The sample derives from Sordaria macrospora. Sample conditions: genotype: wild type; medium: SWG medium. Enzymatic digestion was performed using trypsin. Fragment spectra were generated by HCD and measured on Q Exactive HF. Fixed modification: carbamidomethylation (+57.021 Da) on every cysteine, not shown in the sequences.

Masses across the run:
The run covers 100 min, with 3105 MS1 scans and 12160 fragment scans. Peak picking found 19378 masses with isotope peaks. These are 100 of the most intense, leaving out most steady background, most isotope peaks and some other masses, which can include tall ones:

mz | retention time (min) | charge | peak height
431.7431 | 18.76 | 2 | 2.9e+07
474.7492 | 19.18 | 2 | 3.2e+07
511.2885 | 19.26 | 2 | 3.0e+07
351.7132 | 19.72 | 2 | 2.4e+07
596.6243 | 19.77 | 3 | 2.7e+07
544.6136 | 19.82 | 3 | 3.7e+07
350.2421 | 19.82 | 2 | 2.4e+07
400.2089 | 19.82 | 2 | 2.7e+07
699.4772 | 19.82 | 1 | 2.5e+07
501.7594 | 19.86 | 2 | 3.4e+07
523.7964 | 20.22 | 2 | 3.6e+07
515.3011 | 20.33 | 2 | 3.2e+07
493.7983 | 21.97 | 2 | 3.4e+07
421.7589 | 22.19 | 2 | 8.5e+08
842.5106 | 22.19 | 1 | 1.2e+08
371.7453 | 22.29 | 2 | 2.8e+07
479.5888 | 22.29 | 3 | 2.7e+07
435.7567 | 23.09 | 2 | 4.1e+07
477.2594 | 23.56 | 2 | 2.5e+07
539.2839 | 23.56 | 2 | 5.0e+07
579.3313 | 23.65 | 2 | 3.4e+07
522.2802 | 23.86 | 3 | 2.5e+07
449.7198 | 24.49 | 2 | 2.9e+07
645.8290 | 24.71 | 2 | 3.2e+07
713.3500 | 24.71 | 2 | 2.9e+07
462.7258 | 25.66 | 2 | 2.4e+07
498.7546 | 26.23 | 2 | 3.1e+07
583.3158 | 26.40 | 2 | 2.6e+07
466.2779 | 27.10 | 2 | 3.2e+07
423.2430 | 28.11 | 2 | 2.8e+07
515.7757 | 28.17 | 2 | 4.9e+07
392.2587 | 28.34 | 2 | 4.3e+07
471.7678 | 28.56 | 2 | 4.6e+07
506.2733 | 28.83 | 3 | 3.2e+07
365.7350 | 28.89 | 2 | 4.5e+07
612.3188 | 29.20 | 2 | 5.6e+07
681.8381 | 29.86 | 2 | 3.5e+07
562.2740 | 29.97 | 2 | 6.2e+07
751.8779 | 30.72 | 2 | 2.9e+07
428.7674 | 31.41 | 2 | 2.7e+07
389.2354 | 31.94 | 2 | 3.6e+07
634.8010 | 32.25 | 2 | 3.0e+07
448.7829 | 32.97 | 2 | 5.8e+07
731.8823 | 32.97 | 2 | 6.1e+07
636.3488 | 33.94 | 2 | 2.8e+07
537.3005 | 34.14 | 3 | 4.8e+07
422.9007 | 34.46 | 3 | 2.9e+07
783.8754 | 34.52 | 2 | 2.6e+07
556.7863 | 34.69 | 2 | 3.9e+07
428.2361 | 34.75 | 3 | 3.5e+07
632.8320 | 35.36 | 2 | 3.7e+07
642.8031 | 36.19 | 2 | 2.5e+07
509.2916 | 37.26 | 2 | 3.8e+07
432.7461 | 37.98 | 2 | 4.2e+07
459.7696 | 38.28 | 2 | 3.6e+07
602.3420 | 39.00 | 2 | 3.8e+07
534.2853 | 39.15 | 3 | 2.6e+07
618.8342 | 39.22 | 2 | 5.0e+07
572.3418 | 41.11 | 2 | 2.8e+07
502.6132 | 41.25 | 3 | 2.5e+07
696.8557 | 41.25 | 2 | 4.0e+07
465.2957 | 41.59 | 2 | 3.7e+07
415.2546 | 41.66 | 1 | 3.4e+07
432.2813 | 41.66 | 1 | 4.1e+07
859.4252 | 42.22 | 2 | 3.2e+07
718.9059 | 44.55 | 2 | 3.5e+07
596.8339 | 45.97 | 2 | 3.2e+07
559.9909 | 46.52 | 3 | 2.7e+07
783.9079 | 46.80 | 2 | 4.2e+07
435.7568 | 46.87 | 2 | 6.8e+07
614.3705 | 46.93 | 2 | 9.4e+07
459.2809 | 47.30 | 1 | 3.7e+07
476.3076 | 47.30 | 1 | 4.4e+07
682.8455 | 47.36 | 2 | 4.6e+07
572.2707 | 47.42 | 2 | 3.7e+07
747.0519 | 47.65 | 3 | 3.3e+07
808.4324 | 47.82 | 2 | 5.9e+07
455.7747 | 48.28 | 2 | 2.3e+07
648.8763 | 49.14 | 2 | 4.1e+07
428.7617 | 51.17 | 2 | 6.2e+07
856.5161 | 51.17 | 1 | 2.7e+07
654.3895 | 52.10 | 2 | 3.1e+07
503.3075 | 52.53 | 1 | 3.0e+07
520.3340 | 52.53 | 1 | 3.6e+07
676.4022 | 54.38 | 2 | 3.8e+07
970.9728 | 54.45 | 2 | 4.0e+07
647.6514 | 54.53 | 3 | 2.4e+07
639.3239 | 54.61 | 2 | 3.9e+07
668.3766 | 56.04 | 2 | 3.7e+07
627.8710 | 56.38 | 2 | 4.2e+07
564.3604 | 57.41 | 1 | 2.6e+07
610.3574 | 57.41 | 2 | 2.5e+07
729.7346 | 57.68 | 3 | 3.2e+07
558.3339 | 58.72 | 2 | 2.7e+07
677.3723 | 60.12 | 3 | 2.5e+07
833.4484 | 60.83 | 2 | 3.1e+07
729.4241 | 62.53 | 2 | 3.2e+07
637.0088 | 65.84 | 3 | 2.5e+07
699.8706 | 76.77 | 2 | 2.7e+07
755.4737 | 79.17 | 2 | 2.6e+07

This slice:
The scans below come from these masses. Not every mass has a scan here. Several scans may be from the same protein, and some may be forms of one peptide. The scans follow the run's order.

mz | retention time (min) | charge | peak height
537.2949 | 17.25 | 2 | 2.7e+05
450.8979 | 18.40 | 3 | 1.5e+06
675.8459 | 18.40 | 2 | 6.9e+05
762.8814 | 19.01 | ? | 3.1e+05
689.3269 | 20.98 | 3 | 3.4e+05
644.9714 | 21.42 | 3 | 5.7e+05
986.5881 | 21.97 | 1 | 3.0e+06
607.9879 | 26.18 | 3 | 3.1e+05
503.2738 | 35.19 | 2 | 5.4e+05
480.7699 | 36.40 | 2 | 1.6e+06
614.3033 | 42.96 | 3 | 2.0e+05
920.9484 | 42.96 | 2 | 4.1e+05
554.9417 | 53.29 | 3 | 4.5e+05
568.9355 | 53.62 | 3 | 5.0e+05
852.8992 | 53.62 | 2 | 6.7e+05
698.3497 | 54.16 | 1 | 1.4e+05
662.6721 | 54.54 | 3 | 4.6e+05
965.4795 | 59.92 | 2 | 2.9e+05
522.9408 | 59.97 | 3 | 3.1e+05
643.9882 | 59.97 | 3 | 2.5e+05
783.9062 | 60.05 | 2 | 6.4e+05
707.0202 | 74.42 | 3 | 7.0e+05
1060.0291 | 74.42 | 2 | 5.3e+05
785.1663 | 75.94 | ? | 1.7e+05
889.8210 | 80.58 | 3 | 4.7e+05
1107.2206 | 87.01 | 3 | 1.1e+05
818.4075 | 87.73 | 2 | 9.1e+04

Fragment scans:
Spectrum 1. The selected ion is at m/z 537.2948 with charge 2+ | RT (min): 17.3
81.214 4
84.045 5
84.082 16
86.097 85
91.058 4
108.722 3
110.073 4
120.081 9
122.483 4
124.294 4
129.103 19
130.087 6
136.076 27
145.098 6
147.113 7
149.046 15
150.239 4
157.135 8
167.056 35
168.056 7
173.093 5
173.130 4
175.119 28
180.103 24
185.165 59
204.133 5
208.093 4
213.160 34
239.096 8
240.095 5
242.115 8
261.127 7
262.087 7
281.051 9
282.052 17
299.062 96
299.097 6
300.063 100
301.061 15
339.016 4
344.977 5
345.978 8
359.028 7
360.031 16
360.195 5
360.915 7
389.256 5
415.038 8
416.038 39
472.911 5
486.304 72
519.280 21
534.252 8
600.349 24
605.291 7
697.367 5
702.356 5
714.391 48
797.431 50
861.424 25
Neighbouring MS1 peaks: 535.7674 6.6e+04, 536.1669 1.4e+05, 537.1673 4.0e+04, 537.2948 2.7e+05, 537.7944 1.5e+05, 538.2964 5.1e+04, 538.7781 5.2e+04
Possible sequences:
1. VLM(+15.99)NNPTIR, probability 0.99
From: Carbonic anhydrase (cas1, C1L335)
Ions assigned: y1 +R 175.12, y3 +TI 389.26, y4 +P 486.30, y5 +N 600.35, y6 +N 714.39, y7 +M(+15.99) 861.42, b2 +VL 213.16, b3 +M(+15.99) 360.20, y6-17 697.37, y7-64 797.43, a2 185.17, imm(L/I) 86.10

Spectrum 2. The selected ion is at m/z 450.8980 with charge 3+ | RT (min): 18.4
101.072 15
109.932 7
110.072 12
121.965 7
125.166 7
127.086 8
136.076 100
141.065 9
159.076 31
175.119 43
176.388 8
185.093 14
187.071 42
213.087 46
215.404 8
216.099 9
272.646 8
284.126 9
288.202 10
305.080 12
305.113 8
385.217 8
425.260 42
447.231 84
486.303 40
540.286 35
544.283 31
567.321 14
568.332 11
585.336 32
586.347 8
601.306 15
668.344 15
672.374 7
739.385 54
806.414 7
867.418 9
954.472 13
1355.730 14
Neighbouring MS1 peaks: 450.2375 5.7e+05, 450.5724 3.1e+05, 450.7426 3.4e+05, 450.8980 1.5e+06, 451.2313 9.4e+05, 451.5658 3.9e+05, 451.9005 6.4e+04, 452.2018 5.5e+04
Possible sequences:
1. LPDASQAQDHLR, probability 0.99
From: Peroxidase (SMACR_04573, A0A8S8ZYY6)
Ions assigned: y1 +R 175.12, y2 +L 288.20, y3 +H 425.26, y4 +D 540.29, y5 +Q 668.34, y6 +A 739.39, y8 +SQ 954.47, imm(Q) 101.07, imm(H) 110.07

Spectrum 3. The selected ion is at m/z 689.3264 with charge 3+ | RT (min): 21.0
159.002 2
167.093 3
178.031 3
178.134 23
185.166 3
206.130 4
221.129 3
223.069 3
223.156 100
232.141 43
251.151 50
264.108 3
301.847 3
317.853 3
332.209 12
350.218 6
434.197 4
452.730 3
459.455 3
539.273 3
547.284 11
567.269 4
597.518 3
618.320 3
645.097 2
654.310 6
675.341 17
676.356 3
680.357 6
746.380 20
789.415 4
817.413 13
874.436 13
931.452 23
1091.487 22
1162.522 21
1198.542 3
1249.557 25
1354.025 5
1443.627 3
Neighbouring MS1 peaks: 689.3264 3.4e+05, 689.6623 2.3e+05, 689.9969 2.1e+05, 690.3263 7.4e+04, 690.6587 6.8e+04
Possible sequences:
1. HIVLCGHSACGGAAGALSDGR, probability 0.99
From: Carbonic anhydrase (cas1, C1L335)
Ions assigned: y2 +GR 232.14, y4 +SD 434.20, y5 +L 547.28, y6 +A 618.32, y7 +G 675.34, y8 +A 746.38, y10 +GA 874.44, y11 +G 931.45, y12 +C 1091.49, y13 +A 1162.52, y16 +GHS 1443.63, b2 +HI 251.15, b3 +V 350.22, b6 +LCG 680.36, b7 +H 817.41, b8^2 +S 452.73, b12 1249.56, b3-18 332.21, a2 223.16, a7 789.42

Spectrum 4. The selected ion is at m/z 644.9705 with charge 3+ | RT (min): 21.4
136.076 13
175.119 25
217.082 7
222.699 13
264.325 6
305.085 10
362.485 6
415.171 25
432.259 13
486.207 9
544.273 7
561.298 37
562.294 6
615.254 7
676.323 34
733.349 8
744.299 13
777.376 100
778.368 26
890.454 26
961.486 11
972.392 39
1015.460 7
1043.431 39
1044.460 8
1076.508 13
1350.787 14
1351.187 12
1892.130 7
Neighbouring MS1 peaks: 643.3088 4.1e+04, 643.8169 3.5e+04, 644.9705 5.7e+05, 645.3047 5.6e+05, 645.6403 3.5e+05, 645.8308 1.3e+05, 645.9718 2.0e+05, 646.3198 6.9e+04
Possible sequences:
1. YNHAEELDAITDEKER, probability 0.99
From: Carbonic anhydrase (cas1, C1L335)
Ions assigned: y1 +R 175.12, y3 +KE 432.26, y4 +E 561.30, y5 +D 676.32, y6 +T 777.38, y7 +I 890.45, y8 +A 961.49, y9 +D 1076.51, b3 +YNH 415.17, b4 +A 486.21, b5 +E 615.25, b6 +E 744.30, b8 +LD 972.39, b9 +A 1043.43, y4-17 544.27, internal-TD 217.08, imm(Y) 136.08

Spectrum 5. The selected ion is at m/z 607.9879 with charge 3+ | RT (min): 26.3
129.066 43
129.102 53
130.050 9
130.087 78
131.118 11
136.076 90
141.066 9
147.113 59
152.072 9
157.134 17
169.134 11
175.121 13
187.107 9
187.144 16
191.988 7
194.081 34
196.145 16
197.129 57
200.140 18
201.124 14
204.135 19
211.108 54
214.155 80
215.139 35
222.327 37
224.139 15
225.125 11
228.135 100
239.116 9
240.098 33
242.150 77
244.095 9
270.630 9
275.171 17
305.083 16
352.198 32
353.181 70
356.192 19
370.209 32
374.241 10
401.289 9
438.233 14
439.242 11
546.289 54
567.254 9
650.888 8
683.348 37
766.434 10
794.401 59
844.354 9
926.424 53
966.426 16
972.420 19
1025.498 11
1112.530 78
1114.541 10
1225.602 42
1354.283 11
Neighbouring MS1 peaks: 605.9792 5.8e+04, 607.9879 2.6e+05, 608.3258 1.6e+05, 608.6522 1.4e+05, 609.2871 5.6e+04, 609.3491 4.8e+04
Possible sequences:
1. VQQLQISVDQHGDNLK, probability 0.99
Ions assigned: y1 +K 147.11, y3 +NL 374.24, y5 +GD 546.29, y6 +H 683.35, y8 +DQ 926.42, y9 +V 1025.50, y10 +S 1112.53, y11 +I 1225.60, b2 +VQ 228.14, b3 +Q 356.19, y1-18 129.10, y1-17 130.09, b2-17 211.11, a2 200.14, internal-QQL 370.21

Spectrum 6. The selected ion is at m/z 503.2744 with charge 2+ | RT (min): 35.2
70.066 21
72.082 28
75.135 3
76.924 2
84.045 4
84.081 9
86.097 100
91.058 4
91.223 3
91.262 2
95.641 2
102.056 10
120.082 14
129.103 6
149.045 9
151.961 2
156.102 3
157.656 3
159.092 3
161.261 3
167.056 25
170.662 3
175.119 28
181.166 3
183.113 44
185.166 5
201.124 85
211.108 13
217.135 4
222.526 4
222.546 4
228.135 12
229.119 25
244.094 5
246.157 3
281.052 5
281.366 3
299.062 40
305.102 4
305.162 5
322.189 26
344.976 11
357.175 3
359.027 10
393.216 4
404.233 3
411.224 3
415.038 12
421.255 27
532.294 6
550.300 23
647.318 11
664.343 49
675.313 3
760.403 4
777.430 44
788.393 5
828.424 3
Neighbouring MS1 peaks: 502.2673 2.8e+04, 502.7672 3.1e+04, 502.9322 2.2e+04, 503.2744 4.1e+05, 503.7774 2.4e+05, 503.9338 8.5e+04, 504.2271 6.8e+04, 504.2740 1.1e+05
Possible sequences:
1. EVLNEVFR, probability 0.99
From: ABC transporter domain-containing protein (SMACR_07892, A0A8S8ZDT3)
Ions assigned: y1 +R 175.12, y2 +F 322.19, y3 +V 421.26, y4 +E 550.30, y5 +N 664.34, y6 +L 777.43, b2 +EV 229.12, y2-17 305.16, y3-17 404.23, y4-18 532.29, y5-17 647.32, y6-17 760.40, b2-18 211.11, a1 102.06, a2 201.12, internal-LN 228.14, internal-NE 244.09, imm(V) 72.08, imm(E-18) 84.05, imm(L/I) 86.10, imm(F) 120.08

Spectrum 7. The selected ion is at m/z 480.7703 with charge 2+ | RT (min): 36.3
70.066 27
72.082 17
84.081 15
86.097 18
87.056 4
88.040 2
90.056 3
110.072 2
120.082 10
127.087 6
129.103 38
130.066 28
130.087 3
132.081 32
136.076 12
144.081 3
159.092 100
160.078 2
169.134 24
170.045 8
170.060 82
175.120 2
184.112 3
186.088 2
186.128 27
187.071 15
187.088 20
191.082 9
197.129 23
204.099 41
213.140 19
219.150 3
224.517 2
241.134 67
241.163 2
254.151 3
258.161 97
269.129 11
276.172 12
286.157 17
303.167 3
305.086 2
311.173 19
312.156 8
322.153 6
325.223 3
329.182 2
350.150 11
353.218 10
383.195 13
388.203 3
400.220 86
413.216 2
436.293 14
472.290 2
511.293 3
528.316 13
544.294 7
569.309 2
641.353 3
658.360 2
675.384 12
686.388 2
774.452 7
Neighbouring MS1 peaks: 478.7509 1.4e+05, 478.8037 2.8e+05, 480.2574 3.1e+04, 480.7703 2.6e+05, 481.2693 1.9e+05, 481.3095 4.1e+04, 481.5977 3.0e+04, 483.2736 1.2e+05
Possible sequences:
1. WVFKPVNA, probability 0.99
From: Peroxidase (SMACR_04573, A0A8S8ZYY6)
Ions assigned: y1 +A 90.06, y2 +N 204.10, y3 +V 303.17, y4 +P 400.22, y5 +K 528.32, y6 +F 675.38, y7 +V 774.45, b2 +WV 286.16, y2-18 186.09, y2-17 187.07, y4-17 383.20, y5-17 511.29, b4-17 544.29, b5-17 641.35, a2 258.16, internal-PV-28 169.13, internal-PV 197.13, internal-FK 276.17, internal-PVN 311.17, internal-KPV 325.22, internal-VFKP 472.29, imm(P) 70.07, imm(V) 72.08, imm(K-17) 84.08, imm(N) 87.06, imm(F) 120.08, imm(W) 159.09

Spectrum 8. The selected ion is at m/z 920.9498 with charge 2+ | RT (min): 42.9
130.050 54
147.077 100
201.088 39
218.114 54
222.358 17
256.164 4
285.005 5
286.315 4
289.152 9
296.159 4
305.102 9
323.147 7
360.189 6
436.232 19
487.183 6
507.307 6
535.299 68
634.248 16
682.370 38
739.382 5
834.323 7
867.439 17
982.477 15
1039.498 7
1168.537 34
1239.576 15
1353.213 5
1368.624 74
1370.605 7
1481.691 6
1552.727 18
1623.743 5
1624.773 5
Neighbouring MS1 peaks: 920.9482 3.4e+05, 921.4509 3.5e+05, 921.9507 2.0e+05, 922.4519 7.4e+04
Possible sequences:
1. HGQLVFGQDGEAEIAAAQ, probability 0.99
From: Carbonic anhydrase (cas1, C1L335)
Ions assigned: y1 +Q 147.08, y2 +A 218.11, y3 +A 289.15, y4 +A 360.19, b3 +HGQ 323.15, b4 +L 436.23, b5 +V 535.30, b6 +F 682.37, b7 +G 739.38, b8 +Q 867.44, b9 +D 982.48, b10 +G 1039.50, b11 +E 1168.54, b12 +A 1239.58, b13 +E 1368.62, b14 +I 1481.69, b15 +A 1552.73, y1-17 130.05, y2-17 201.09, a5 507.31, internal-IAA 256.16

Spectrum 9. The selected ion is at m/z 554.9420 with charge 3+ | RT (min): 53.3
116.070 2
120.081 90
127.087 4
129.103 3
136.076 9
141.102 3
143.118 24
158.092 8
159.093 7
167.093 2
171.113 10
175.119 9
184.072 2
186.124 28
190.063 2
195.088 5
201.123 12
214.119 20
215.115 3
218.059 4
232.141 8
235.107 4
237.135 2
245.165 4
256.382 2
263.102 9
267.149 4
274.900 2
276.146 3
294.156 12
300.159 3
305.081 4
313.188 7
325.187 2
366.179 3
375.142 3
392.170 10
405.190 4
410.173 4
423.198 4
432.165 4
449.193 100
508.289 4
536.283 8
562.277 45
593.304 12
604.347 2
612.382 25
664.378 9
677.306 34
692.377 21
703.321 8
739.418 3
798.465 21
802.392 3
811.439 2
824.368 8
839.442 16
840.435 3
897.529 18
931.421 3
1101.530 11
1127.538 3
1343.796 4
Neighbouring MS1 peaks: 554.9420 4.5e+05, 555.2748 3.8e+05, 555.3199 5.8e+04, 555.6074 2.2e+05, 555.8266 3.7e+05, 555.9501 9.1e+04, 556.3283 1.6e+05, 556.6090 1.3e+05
Possible sequences:
1. GLEVHGVFFDIGCGR, probability 0.99
From: Carbonic anhydrase (cas1, C1L335)
Ions assigned: y1 +R 175.12, y2 +G 232.14, y3 +C 392.17, y4 +G 449.19, y5 +I 562.28, y6 +D 677.31, y7 +F 824.37, y10 +GVF 1127.54, b2 +GL 171.11, b3 +E 300.16, b5 +VH 536.28, b6 +G 593.30, b7 +V 692.38, b8 +F 839.44, b10 +FD 1101.53, y1-17 158.09, y2-17 215.12, y3-17 375.14, y4-17 432.17, a2 143.12, a5 508.29, a7 664.38, internal-HG-28 167.09, internal-GC-28 190.06, internal-HG 195.09, internal-GC 218.06, internal-FD-28 235.11, internal-VH 237.14, internal-FD 263.10, internal-VHG 294.16, internal-EVH 366.18, internal-FFD 410.17, internal-EVHG 423.20, imm(F) 120.08
Probable co-eluting peptide: NVVWPINLR/2 at m/z 555.83, with b2 214.12, b3 313.19, y5 612.38, y6 798.47, y7 897.53

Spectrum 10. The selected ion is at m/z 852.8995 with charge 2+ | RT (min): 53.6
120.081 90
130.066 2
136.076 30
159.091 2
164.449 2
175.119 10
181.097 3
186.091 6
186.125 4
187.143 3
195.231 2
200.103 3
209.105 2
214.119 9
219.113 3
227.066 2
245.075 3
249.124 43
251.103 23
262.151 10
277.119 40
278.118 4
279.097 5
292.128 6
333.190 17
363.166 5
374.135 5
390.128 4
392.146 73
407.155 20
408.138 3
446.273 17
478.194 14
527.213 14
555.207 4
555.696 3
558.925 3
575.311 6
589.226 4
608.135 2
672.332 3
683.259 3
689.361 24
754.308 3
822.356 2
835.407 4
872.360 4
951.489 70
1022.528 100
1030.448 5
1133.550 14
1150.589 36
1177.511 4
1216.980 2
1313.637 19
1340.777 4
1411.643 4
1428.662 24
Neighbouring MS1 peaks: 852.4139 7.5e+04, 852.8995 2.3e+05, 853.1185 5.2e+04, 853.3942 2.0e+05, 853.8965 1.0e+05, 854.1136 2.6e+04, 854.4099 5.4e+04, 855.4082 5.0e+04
Possible sequences:
1. FEDYQAVYNEIASR, probability 0.99
From: Peroxidase (SMACR_04573, A0A8S8ZYY6)
Ions assigned: y1 +R 175.12, y2 +S 262.15, y3 +A 333.19, y4 +I 446.27, y5 +E 575.31, y6 +N 689.36, y8 +VY 951.49, y9 +A 1022.53, y10 +Q 1150.59, y11 +Y 1313.64, y12 +D 1428.66, b2 +FE 277.12, b3 +D 392.15, b4 +Y 555.21, b5 +Q 683.26, b6 +A 754.31, y6-17 672.33, y7-17 835.41, y10-17 1133.55, y12-17 1411.64, b3-18 374.14, a2 249.12, a4 527.21, internal-QA 200.10, internal-ED-18 227.07, internal-ED 245.08, internal-DY-28 251.10, internal-DY 279.10, internal-YQ 292.13, internal-YQA 363.17, internal-EDY-18 390.13, internal-DYQ 407.16, internal-EDY 408.14, internal-DYQA 478.19, imm(F) 120.08, imm(Y) 136.08

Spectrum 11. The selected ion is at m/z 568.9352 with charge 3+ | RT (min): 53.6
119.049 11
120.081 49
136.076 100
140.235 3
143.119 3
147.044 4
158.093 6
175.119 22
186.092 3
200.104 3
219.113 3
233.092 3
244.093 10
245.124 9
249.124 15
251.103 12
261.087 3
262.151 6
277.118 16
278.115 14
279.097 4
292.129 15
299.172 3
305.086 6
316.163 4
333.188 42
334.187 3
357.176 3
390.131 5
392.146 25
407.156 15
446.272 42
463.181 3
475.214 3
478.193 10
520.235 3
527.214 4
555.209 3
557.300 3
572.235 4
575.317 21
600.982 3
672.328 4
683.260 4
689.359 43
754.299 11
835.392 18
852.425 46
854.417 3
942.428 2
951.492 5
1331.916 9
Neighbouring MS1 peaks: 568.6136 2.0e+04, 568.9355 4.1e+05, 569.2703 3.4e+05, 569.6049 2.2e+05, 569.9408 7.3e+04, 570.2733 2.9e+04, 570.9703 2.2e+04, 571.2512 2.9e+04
The same neutral mass as scan 10, in a different charge state and at about the same time. Shared peaks include that scan's b6, y1, y2, y3, y4, y5, y6 and y8.
Possible sequences:
1. FEDYQAVYNEIASR, probability 0.99
From: Peroxidase (SMACR_04573, A0A8S8ZYY6)
Ions assigned: y1 +R 175.12, y2 +S 262.15, y3 +A 333.19, y4 +I 446.27, y5 +E 575.32, y6 +N 689.36, y7 +Y 852.43, y8 +V 951.49, b2 +FE 277.12, b3 +D 392.15, b4 +Y 555.21, b5 +Q 683.26, b6 +A 754.30, y1-17 158.09, y2-17 245.12, y3-17 316.16, y5-18 557.30, y6-17 672.33, y7-17 835.39, a2 249.12, a4 527.21, internal-QA 200.10, internal-NE 244.09, internal-DY-28 251.10, internal-YN 278.12, internal-DY 279.10, internal-YQ 292.13, internal-QAV 299.17, internal-NEI 357.18, internal-DYQ 407.16, internal-DYQA 478.19, imm(F) 120.08, imm(Y) 136.08

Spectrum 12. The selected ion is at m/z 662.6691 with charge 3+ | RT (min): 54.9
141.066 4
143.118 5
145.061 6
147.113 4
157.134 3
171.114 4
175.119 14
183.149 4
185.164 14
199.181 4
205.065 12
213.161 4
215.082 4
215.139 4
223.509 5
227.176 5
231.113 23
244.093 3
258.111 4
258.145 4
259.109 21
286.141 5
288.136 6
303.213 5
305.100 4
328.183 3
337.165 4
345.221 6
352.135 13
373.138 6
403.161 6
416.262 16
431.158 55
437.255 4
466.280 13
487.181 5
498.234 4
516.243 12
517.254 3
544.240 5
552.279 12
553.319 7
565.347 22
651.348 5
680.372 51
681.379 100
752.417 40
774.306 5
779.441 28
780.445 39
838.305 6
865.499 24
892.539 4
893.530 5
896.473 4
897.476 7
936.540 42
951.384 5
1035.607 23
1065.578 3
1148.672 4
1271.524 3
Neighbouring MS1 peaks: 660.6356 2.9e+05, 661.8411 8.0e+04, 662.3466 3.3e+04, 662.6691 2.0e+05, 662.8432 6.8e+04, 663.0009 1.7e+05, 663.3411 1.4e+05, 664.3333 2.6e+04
Possible sequences:
1. M(+15.99)GFNDQEIVALAGAHALGR, probability 0.99
From: Peroxidase (SMACR_04573, A0A8S8ZYY6)
Ions assigned: y1 +R 175.12, y3 +LG 345.22, y4 +A 416.26, y5 +H 553.32, y7 +GA 681.38, y8 +A 752.42, y9 +L 865.50, y10 +A 936.54, y11 +V 1035.61, b2 +M(+15.99)G 205.07, b3 +F 352.14, b7 838.31, b8 +I 951.38, b2-64 141.07, b3-64 288.14, b7-64 774.31, internal-VA-28 143.12, internal-VA 171.11, internal-IV-28 185.16, internal-IV 213.16, internal-DQ 244.09, internal-AGAH 337.17, internal-DQE 373.14, internal-NDQE 487.18

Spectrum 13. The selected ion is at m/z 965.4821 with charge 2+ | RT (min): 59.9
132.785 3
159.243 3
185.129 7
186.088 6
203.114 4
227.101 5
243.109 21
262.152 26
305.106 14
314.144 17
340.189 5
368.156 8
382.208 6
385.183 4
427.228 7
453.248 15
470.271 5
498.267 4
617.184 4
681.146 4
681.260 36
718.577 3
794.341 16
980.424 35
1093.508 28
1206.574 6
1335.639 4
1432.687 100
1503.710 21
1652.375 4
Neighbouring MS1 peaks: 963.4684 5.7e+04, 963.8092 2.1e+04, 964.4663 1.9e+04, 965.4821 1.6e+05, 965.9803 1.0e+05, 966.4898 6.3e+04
Possible sequences:
1. LAGGQAPEILWIGCSDSR, probability 0.99
From: Carbonic anhydrase (cas1, C1L335)
Ions assigned: y2 +SR 262.15, y6 681.26, y7 +I 794.34, y8 +W 980.42, y9 +L 1093.51, y10 +I 1206.57, y11 +E 1335.64, y12 +P 1432.69, y13 +A 1503.71, b2 +LA 185.13, b5 +GGQ 427.23, b6 +A 498.27, a6 470.27, internal-GQ 186.09, internal-PE 227.10, internal-GGQ 243.11, internal-AGGQ 314.14, internal-PEI 340.19

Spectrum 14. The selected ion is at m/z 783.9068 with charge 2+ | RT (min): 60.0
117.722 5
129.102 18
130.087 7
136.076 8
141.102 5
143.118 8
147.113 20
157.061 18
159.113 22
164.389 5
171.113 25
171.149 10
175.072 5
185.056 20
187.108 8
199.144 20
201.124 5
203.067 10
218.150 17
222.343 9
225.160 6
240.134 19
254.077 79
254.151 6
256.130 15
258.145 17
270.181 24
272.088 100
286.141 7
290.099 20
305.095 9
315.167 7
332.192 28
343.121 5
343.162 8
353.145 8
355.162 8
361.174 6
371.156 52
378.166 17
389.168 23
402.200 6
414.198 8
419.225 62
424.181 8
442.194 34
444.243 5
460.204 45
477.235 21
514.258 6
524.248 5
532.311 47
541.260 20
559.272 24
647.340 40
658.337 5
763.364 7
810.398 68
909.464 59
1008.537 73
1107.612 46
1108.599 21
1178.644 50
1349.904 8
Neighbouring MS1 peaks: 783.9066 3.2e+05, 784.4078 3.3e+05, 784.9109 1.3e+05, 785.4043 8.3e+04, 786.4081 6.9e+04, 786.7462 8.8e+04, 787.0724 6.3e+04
Possible sequences:
1. DSSVAVVVYDISNAK, probability 0.99
From: Uncharacterized protein (SMACR_07167, A0A8S8ZQL1)
Ions assigned: y1 +K 147.11, y2 +A 218.15, y3 +N 332.19, y4 +S 419.23, y5 +I 532.31, y6 +D 647.34, y7 +Y 810.40, y8 +V 909.46, y9 +V 1008.54, y10 +V 1107.61, y11 +A 1178.64, b2 +DS 203.07, b3 +S 290.10, b4 +V 389.17, b5 +A 460.20, b6 +V 559.27, b7 +V 658.34, y1-18 129.10, y1-17 130.09, y2-17 201.12, y3-17 315.17, y4-17 402.20, b2-18 185.06, b3-18 272.09, b4-18 371.16, b5-18 442.19, b6-18 541.26, a2 175.07, a4 361.17, internal-VA-28 143.12, internal-SV-28 159.11, internal-VA 171.11, internal-VV-28 171.15, internal-SV 187.11, internal-VV 199.14, internal-SVA-18 240.13, internal-SVA 258.15, internal-VAV 270.18, internal-VYD 378.17, internal-VVYD 477.24, imm(Y) 136.08

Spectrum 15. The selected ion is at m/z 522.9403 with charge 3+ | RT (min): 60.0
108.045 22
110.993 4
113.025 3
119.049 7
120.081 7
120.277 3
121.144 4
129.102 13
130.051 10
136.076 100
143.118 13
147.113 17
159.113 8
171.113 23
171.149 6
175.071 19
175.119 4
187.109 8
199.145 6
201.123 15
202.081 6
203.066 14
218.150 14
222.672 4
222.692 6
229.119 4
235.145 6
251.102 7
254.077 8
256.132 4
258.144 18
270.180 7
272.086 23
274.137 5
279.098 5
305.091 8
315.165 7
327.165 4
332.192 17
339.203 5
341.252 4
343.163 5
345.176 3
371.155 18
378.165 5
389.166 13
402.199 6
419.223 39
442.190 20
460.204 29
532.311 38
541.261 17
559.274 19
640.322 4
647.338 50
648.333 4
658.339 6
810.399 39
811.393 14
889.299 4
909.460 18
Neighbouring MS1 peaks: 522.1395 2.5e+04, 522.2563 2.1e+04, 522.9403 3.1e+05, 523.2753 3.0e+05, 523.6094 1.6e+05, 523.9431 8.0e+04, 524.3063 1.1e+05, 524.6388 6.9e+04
The same neutral mass as scan 14, in a different charge state and at about the same time. Recurring here: that scan's y1, y2, y3, y4, y5, y6, y7 and y8.
Possible sequences:
1. DSSVAVVVYDISNAK, probability 0.99
From: Uncharacterized protein (SMACR_07167, A0A8S8ZQL1)
Ions assigned: y1 +K 147.11, y2 +A 218.15, y3 +N 332.19, y4 +S 419.22, y5 +I 532.31, y6 +D 647.34, y7 +Y 810.40, y8 +V 909.46, b2 +DS 203.07, b4 +SV 389.17, b5 +A 460.20, b6 +V 559.27, b7 +V 658.34, y1-18 129.10, y2-17 201.12, y3-17 315.17, y4-17 402.20, y5-17^2 258.14, b3-18 272.09, b4-18 371.16, b5-18 442.19, b6-18 541.26, b7-18 640.32, a2 175.07, internal-VA-28 143.12, internal-SV-28 159.11, internal-VA 171.11, internal-VV-28 171.15, internal-SV 187.11, internal-VV 199.15, internal-SN 202.08, internal-DI 229.12, internal-YD-28 251.10, internal-VAV 270.18, internal-YD 279.10, internal-SSVA 345.18, internal-VYD 378.17, imm(Y) 136.08

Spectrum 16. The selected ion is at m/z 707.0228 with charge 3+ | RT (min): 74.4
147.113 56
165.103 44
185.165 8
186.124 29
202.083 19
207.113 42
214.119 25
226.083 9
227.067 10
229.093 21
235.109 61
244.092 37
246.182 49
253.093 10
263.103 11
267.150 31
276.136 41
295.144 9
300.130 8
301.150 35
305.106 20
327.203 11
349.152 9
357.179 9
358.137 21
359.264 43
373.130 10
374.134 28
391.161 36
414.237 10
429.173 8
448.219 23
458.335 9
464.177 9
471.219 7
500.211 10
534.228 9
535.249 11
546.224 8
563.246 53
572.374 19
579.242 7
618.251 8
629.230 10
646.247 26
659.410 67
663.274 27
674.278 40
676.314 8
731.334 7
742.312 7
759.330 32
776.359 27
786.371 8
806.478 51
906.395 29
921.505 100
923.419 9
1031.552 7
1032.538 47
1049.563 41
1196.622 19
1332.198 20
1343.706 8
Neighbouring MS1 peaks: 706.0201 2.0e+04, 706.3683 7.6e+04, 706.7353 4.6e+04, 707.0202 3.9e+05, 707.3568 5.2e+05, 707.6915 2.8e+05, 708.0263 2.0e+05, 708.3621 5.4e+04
Possible sequences:
1. YAANNELFFQDFSNVIVK, probability 0.99
From: Peroxidase (SMACR_04573, A0A8S8ZYY6)
Ions assigned: y1 +K 147.11, y2 +V 246.18, y3 +I 359.26, y4 +V 458.34, y5 +N 572.37, y6 +S 659.41, y7 +F 806.48, y8 +D 921.51, y9 +Q 1049.56, y10 +F 1196.62, y11 +F 1343.71, b2 +YA 235.11, b5 +ANN 534.23, b6 +E 663.27, b7 +L 776.36, b8 +F 923.42, y9-18 1031.55, y9-17 1032.54, b6-17 646.25, b7-17 759.33, b8-17 906.40, a2 207.11, internal-NV-28 186.12, internal-SN 202.08, internal-NV 214.12, internal-NE-18 226.08, internal-NN 229.09, internal-NE 244.09, internal-DF 263.10, internal-FF-28 267.15, internal-FQ 276.14, internal-FF 295.14, internal-ANN 300.13, internal-SNV 301.15, internal-NVI 327.20, internal-FSN 349.15, internal-NEL 357.18, internal-NNE 358.14, internal-FQD 391.16, internal-SNVI 414.24, internal-ANNE 429.17, internal-FSNV 448.22, internal-DFSN 464.18, internal-NNEL 471.22

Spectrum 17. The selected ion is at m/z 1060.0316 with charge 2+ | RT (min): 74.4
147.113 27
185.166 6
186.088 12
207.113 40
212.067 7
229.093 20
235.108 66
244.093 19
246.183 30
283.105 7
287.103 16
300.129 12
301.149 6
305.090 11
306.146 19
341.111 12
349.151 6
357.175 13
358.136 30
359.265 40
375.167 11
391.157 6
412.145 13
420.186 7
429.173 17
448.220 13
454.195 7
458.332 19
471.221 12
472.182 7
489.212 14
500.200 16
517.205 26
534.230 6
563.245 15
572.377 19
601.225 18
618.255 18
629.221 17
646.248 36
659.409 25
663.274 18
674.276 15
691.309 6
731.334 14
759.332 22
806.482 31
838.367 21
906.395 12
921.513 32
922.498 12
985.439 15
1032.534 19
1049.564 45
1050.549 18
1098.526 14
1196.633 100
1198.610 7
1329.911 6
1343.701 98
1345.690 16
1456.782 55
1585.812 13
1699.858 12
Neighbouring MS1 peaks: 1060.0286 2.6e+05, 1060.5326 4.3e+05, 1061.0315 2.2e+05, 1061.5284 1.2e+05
Same neutral mass as scan 16, in a different charge state and at about the same time. The peaks in common include that scan's y4, y5, y6, y7, y8, y9, y10 and y11.
Possible sequences:
1. YAANNELFFQDFSNVIVK, probability 0.99
From: Peroxidase (SMACR_04573, A0A8S8ZYY6)
Ions assigned: y1 +K 147.11, y2 +V 246.18, y3 +I 359.27, y4 +V 458.33, y5 +N 572.38, y6 +S 659.41, y7 +F 806.48, y8 +D 921.51, y9 +Q 1049.56, y10 +F 1196.63, y11 +F 1343.70, y12 +L 1456.78, y13 +E 1585.81, y14 +N 1699.86, b2 +YA 235.11, b3 +A 306.15, b4 +N 420.19, b5 +N 534.23, b6 +E 663.27, y9-17 1032.53, b5-17 517.21, b6-17 646.25, b7-17 759.33, b8-17 906.40, a2 207.11, internal-AN 186.09, internal-NN 229.09, internal-NE 244.09, internal-ANN 300.13, internal-SNV 301.15, internal-FSN 349.15, internal-NEL 357.18, internal-NNE 358.14, internal-ANNE 429.17, internal-FSNV 448.22, internal-NNEL 471.22

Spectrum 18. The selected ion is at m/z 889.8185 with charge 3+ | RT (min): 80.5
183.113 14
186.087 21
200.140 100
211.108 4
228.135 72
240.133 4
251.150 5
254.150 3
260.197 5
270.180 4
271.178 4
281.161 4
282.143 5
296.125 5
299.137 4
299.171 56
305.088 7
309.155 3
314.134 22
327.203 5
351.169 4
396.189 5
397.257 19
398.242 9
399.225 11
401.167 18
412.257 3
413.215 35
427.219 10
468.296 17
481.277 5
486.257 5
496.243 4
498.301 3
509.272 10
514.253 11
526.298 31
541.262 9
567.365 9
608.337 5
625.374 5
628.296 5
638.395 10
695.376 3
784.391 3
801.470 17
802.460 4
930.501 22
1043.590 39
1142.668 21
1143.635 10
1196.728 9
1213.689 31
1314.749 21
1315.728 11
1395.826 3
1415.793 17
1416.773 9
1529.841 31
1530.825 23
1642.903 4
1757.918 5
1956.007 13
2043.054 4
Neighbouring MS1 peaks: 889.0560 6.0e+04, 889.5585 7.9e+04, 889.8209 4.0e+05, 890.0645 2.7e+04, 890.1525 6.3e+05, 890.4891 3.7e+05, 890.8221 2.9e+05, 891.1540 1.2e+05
Possible sequences:
1. NIANIVSPTDINTTAVIEYAVAHLK, probability 0.99
From: Carbonic anhydrase (cas1, C1L335)
Ions assigned: y2 +LK 260.20, y3 +H 397.26, y4 +A 468.30, y5 +V 567.37, y6 +A 638.40, y7 +Y 801.47, y8 +E 930.50, y9 +I 1043.59, y10 +V 1142.67, y11 +A 1213.69, y12 +T 1314.75, y13 +T 1415.79, y14 +N 1529.84, y15 +I 1642.90, y16 +D 1757.92, y18 +PT 1956.01, y19 +S 2043.05, b2 +NI 228.14, b3 +A 299.17, b4 +N 413.22, b5 +I 526.30, b6 +V 625.37, b2-17 211.11, b3-18 281.16, b3-17 282.14, b4-17 396.19, b5-17 509.27, b6-17 608.34, b7-17 695.38, a2 200.14, a3 271.18, a5 498.30, internal-AN 186.09, internal-HL 251.15, internal-PTD-18 296.13, internal-PTD 314.13, internal-NIV 327.20, internal-ANIV 398.24, internal-SPTD 401.17, internal-IANI 412.26, internal-PTDI 427.22, internal-PTDIN 541.26

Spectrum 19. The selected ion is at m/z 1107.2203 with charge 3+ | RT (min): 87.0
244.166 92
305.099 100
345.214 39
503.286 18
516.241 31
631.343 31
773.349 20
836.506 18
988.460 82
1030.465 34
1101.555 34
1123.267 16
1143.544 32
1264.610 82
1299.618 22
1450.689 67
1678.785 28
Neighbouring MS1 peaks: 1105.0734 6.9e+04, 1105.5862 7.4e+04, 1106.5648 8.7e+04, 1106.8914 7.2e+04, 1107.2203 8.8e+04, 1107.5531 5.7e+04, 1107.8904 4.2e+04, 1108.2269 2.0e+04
Possible sequences:
1. SGGSNIWAWAIGAGALGAGGLWYLNQDGASATPK picked at isotope +2, probability 0.90
From: Peroxidase (SMACR_04573, A0A8S8ZYY6)
Ions assigned: y2 +PK 244.17, y3 +T 345.21, y5 +SA 503.29, y7 +GA 631.34, y10 +NQD 988.46, y11 +L 1101.56, y12 +Y 1264.61, y13 +W 1450.69, b6 516.24, b8 +WA 773.35, b10 +WA 1030.47, b11 +I 1143.54

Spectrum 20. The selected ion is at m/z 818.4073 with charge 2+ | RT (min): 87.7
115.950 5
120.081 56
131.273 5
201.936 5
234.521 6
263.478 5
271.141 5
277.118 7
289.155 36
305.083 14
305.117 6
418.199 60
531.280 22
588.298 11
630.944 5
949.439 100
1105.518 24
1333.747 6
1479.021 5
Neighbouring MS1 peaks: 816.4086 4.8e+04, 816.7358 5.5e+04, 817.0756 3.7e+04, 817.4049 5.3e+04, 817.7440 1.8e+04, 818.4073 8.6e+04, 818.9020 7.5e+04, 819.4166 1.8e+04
Possible sequences:
1. (+27.99)-LFELGVPFAENSER, probability 0.40
From: Peroxidase (SMACR_04573, A0A8S8ZYY6), if the peptide is right
Ions assigned: y8 949.44, y10 +GV 1105.52, b2 +(+27.99)-LF 289.16, b3 +E 418.20, b4 +L 531.28, b5 +G 588.30, b2-18 271.14, internal-FE 277.12, imm(F) 120.08

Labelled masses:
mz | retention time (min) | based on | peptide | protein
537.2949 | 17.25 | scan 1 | VLM(+15.99)NNPTIR | cas1
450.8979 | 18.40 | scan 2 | LPDASQAQDHLR | Peroxidase (A0A8S8ZYY6)
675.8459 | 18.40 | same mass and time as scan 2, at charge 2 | LPDASQAQDHLR | Peroxidase (A0A8S8ZYY6)
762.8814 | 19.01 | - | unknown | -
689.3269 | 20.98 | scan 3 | HIVLCGHSACGGAAGALSDGR | cas1
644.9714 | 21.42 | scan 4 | YNHAEELDAITDEKER | cas1
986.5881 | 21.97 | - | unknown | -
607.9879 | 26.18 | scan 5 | VQQLQISVDQHGDNLK | -
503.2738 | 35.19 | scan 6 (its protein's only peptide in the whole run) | EVLNEVFR | ABC transporter domain-containing protein (A0A8S8ZDT3) (rests on one peptide)
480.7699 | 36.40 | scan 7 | WVFKPVNA | Peroxidase (A0A8S8ZYY6)
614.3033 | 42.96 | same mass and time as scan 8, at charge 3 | HGQLVFGQDGEAEIAAAQ | cas1
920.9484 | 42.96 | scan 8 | HGQLVFGQDGEAEIAAAQ | cas1
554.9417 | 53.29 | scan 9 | GLEVHGVFFDIGCGR | cas1
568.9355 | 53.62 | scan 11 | FEDYQAVYNEIASR | Peroxidase (A0A8S8ZYY6)
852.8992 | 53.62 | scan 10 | FEDYQAVYNEIASR | Peroxidase (A0A8S8ZYY6)
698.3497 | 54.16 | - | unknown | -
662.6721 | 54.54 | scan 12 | M(+15.99)GFNDQEIVALAGAHALGR | Peroxidase (A0A8S8ZYY6)
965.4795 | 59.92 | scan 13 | LAGGQAPEILWIGCSDSR | cas1
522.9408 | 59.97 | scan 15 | DSSVAVVVYDISNAK | Uncharacterized protein (A0A8S8ZQL1)
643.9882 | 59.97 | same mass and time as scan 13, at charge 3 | LAGGQAPEILWIGCSDSR | cas1
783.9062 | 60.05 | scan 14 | DSSVAVVVYDISNAK | Uncharacterized protein (A0A8S8ZQL1)
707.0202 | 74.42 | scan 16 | YAANNELFFQDFSNVIVK | Peroxidase (A0A8S8ZYY6)
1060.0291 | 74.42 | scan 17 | YAANNELFFQDFSNVIVK | Peroxidase (A0A8S8ZYY6)
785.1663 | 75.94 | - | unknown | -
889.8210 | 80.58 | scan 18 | NIANIVSPTDINTTAVIEYAVAHLK | cas1
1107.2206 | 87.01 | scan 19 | SGGSNIWAWAIGAGALGAGGLWYLNQDGASATPK picked at isotope +2 | Peroxidase (A0A8S8ZYY6)
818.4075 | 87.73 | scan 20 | (+27.99)-LFELGVPFAENSER (only a guess) | Peroxidase (A0A8S8ZYY6), if the peptide is right

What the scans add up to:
- Scans 1, 3, 4, 8, 9, 13 and 18: 7 peptides of Carbonic anhydrase (cas1, C1L335). These scans cover residues 32-49, 68-92, 95-115, 132-147, 162-170, 177-191 and 217-234 of its 234 residues.
- Scans 2, 7, 10, 11, 12, 16, 17 and 19: 6 peptides of Peroxidase (SMACR_04573, A0A8S8ZYY6). These scans cover residues 59-92, 98-111, 225-236, 242-260, 333-350 and 365-372 of its 372 residues. Scan 20 may belong here too.